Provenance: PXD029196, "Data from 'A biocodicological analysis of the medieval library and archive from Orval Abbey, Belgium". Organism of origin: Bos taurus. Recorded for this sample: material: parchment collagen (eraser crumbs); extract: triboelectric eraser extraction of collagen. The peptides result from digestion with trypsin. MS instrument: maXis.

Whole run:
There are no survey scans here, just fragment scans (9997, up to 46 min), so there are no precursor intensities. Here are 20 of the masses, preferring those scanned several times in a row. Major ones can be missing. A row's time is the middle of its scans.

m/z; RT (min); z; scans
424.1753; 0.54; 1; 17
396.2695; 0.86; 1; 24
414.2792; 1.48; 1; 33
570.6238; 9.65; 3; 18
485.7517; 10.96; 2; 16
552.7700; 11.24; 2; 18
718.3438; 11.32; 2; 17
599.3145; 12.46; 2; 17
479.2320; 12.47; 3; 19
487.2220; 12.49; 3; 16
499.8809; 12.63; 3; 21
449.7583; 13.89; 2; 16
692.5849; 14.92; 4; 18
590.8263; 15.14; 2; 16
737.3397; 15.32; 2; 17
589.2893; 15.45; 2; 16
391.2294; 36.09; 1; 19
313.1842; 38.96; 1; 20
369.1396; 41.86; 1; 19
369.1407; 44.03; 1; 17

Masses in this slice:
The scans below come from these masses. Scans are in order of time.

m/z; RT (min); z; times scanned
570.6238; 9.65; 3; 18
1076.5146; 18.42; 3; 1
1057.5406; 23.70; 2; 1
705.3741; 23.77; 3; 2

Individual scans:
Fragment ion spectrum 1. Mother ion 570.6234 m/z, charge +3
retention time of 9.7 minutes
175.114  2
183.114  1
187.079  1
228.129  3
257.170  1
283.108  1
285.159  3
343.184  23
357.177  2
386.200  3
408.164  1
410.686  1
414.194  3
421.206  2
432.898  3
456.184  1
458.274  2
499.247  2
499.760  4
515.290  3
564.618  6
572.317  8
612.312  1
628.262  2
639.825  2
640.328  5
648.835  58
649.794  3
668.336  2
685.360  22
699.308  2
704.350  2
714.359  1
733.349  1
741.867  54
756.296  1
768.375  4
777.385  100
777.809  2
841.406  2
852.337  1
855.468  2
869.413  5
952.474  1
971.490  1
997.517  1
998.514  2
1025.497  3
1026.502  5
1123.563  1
Marked peaks:
- 458.274: y4
- 515.290: y5
- 572.317: y6
- 685.360: y7
- 343.184: y7 2+
- 855.468: y9
- 648.835: y13 2+
- 741.867: y15 2+
- 777.385: y16 2+
- 285.159: b4
- 414.194: b5
- 1025.497: b11
- 768.375: b17 2+
- 668.336: y7-NH3
- 952.474: y10-H2O
- 639.825: y13-H2O 2+
- 640.328: y13-NH3 2+
- 704.350: y14-H2O 2+
- 733.349: y15-NH3 2+
- 386.200: a5
- 997.517: a11
- 564.618: parent-H2O 3+
- 357.177: internal VAGE
- 612.312: internal P[+15.9949]GRDGL
Ranking: {"GVAGEP[+15.9949]GRDGLP[+15.9949]GGP[+15.9949]GLR": "70%"}

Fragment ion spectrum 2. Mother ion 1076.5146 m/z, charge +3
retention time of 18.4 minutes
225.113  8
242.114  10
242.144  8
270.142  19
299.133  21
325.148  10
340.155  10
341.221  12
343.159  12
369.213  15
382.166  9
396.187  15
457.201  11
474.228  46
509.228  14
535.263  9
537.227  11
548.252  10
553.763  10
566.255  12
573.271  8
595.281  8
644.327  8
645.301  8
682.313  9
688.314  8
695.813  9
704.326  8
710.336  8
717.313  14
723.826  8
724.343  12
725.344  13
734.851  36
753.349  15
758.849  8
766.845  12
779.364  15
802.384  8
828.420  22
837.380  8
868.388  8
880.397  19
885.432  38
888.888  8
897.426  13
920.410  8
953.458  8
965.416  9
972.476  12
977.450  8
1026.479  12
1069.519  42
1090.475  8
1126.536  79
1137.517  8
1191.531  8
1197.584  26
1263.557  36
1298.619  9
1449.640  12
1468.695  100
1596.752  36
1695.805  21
Marked peaks:
- 474.228: y4
- 644.327: y6
- 828.420: y8
- 885.432: y9
- 972.476: y10
- 1069.519: y11
- 535.263: y11 2+
- 1126.536: y12
- 1197.584: y13
- 1298.619: y14
- 1468.695: y16
- 734.851: y16 2+
- 1596.752: y18
- 1695.805: y19
- 242.114: b3
- 299.133: b4
- 396.187: b5
- 509.228: b6
- 566.255: b7
- 1263.557: b14
- 717.313: b16 2+
- 766.845: b17 2+
- 880.397: b20 2+
- 965.416: b22 2+
- 343.159: y3-H2O
- 457.201: y4-NH3
- 868.388: y9-NH3
- 548.252: b7-H2O
- 645.301: b8-H2O
- 1191.531: b28-H2O 2+
- 270.142: internal P[+15.9949]GV
- 325.148: internal GPP[+15.9949]G
- 369.213: internal P[+15.9949]GVV
- 537.227: internal PP[+15.9949]GPDG
Ranking: {"GPSGPP[+15.9949]GPDGNKGEP[+15.9949]GVVGAP[+15.9949]GTAGPSGPSGLP[+15.9949]GER": "70%"}

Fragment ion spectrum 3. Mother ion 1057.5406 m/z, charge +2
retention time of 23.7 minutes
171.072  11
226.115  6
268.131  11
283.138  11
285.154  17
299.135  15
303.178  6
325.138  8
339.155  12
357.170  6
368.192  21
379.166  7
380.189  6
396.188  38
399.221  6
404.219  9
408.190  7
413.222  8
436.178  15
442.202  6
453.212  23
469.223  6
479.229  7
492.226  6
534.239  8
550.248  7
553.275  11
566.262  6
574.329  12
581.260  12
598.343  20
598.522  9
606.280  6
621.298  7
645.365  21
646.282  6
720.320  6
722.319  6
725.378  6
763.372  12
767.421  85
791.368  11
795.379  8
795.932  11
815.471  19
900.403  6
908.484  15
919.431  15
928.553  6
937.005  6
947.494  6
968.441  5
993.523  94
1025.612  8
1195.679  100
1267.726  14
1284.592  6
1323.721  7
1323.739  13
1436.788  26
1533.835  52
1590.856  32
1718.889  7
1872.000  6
Marked peaks:
- 303.178: y3
- 404.219: y4
- 574.329: y6
- 645.365: y7
- 815.471: y9
- 928.553: y10
- 1025.612: y11
- 1195.679: y13
- 598.343: y13 2+
- 1323.739: y15
- 1436.788: y16
- 1533.835: y17
- 767.421: y17 2+
- 1590.856: y18
- 795.932: y18 2+
- 908.484: y20 2+
- 937.005: y21 2+
- 993.523: y22 2+
- 299.135: b4
- 396.188: b5
- 581.260: b7
- 791.368: b9
- 919.431: b11
- 368.192: a5
- 553.275: a7
- 763.372: a9
- 171.072: internal P[+15.9949]G
- 226.115: internal PQ
- 268.131: internal P[+15.9949]GP
- 283.138: internal GPQ
- 380.189: internal PQGP
- 453.212: internal P[+15.9949]GPQG
Ranking: {"GAP[+15.9949]GPQGPP[+15.9949]GAP[+15.9949]GPLGIAGLTGAR": "70%"}

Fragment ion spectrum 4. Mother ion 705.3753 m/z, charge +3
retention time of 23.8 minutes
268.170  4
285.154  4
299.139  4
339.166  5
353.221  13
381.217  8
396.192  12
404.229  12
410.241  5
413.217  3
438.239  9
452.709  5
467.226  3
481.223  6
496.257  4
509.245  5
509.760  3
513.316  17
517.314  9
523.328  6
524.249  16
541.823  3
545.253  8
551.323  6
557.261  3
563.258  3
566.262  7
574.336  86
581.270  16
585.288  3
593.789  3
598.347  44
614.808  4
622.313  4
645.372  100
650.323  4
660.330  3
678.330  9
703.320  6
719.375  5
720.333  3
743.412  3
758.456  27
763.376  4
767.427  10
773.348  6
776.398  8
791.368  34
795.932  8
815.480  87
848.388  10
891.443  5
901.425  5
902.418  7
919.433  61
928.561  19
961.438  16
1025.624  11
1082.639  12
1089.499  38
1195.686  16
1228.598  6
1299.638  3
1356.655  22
Marked peaks:
- 404.229: y4
- 517.314: y5
- 574.336: y6
- 645.372: y7
- 758.456: y8
- 815.480: y9
- 928.561: y10
- 1025.624: y11
- 513.316: y11 2+
- 1082.639: y12
- 541.823: y12 2+
- 1195.686: y13
- 598.347: y13 2+
- 767.427: y17 2+
- 795.932: y18 2+
- 299.139: b4
- 396.192: b5
- 524.249: b6
- 581.270: b7
- 678.330: b8
- 791.368: b9
- 848.388: b10
- 919.433: b11
- 1089.499: b13
- 1299.638: b15
- 1356.655: b16
- 563.258: b7-H2O
- 901.425: b11-H2O
- 902.418: b11-NH3
- 496.257: a6
- 650.323: a8
- 763.376: a9
- 891.443: a11
- 268.170: internal GPL
- 339.166: internal AP[+15.9949]GP
- 381.217: internal P[+15.9949]GPL
- 438.239: internal P[+15.9949]GPLG
- 509.245: internal PP[+15.9949]GAP[+15.9949]G
- 551.323: internal P[+15.9949]GPLGI
Ranking: {"GAP[+15.9949]GPQGPP[+15.9949]GAP[+15.9949]GPLGIAGLTGAR": "70%"}

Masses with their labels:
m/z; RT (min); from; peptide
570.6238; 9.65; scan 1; GVAGEP[+15.9949]GRDGLP[+15.9949]GGP[+15.9949]GLR (uncertain)
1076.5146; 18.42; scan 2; GPSGPP[+15.9949]GPDGNKGEP[+15.9949]GVVGAP[+15.9949]GTAGPSGPSGLP[+15.9949]GER (uncertain)
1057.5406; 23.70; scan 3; GAP[+15.9949]GPQGPP[+15.9949]GAP[+15.9949]GPLGIAGLTGAR (uncertain)
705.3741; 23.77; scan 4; GAP[+15.9949]GPQGPP[+15.9949]GAP[+15.9949]GPLGIAGLTGAR (uncertain)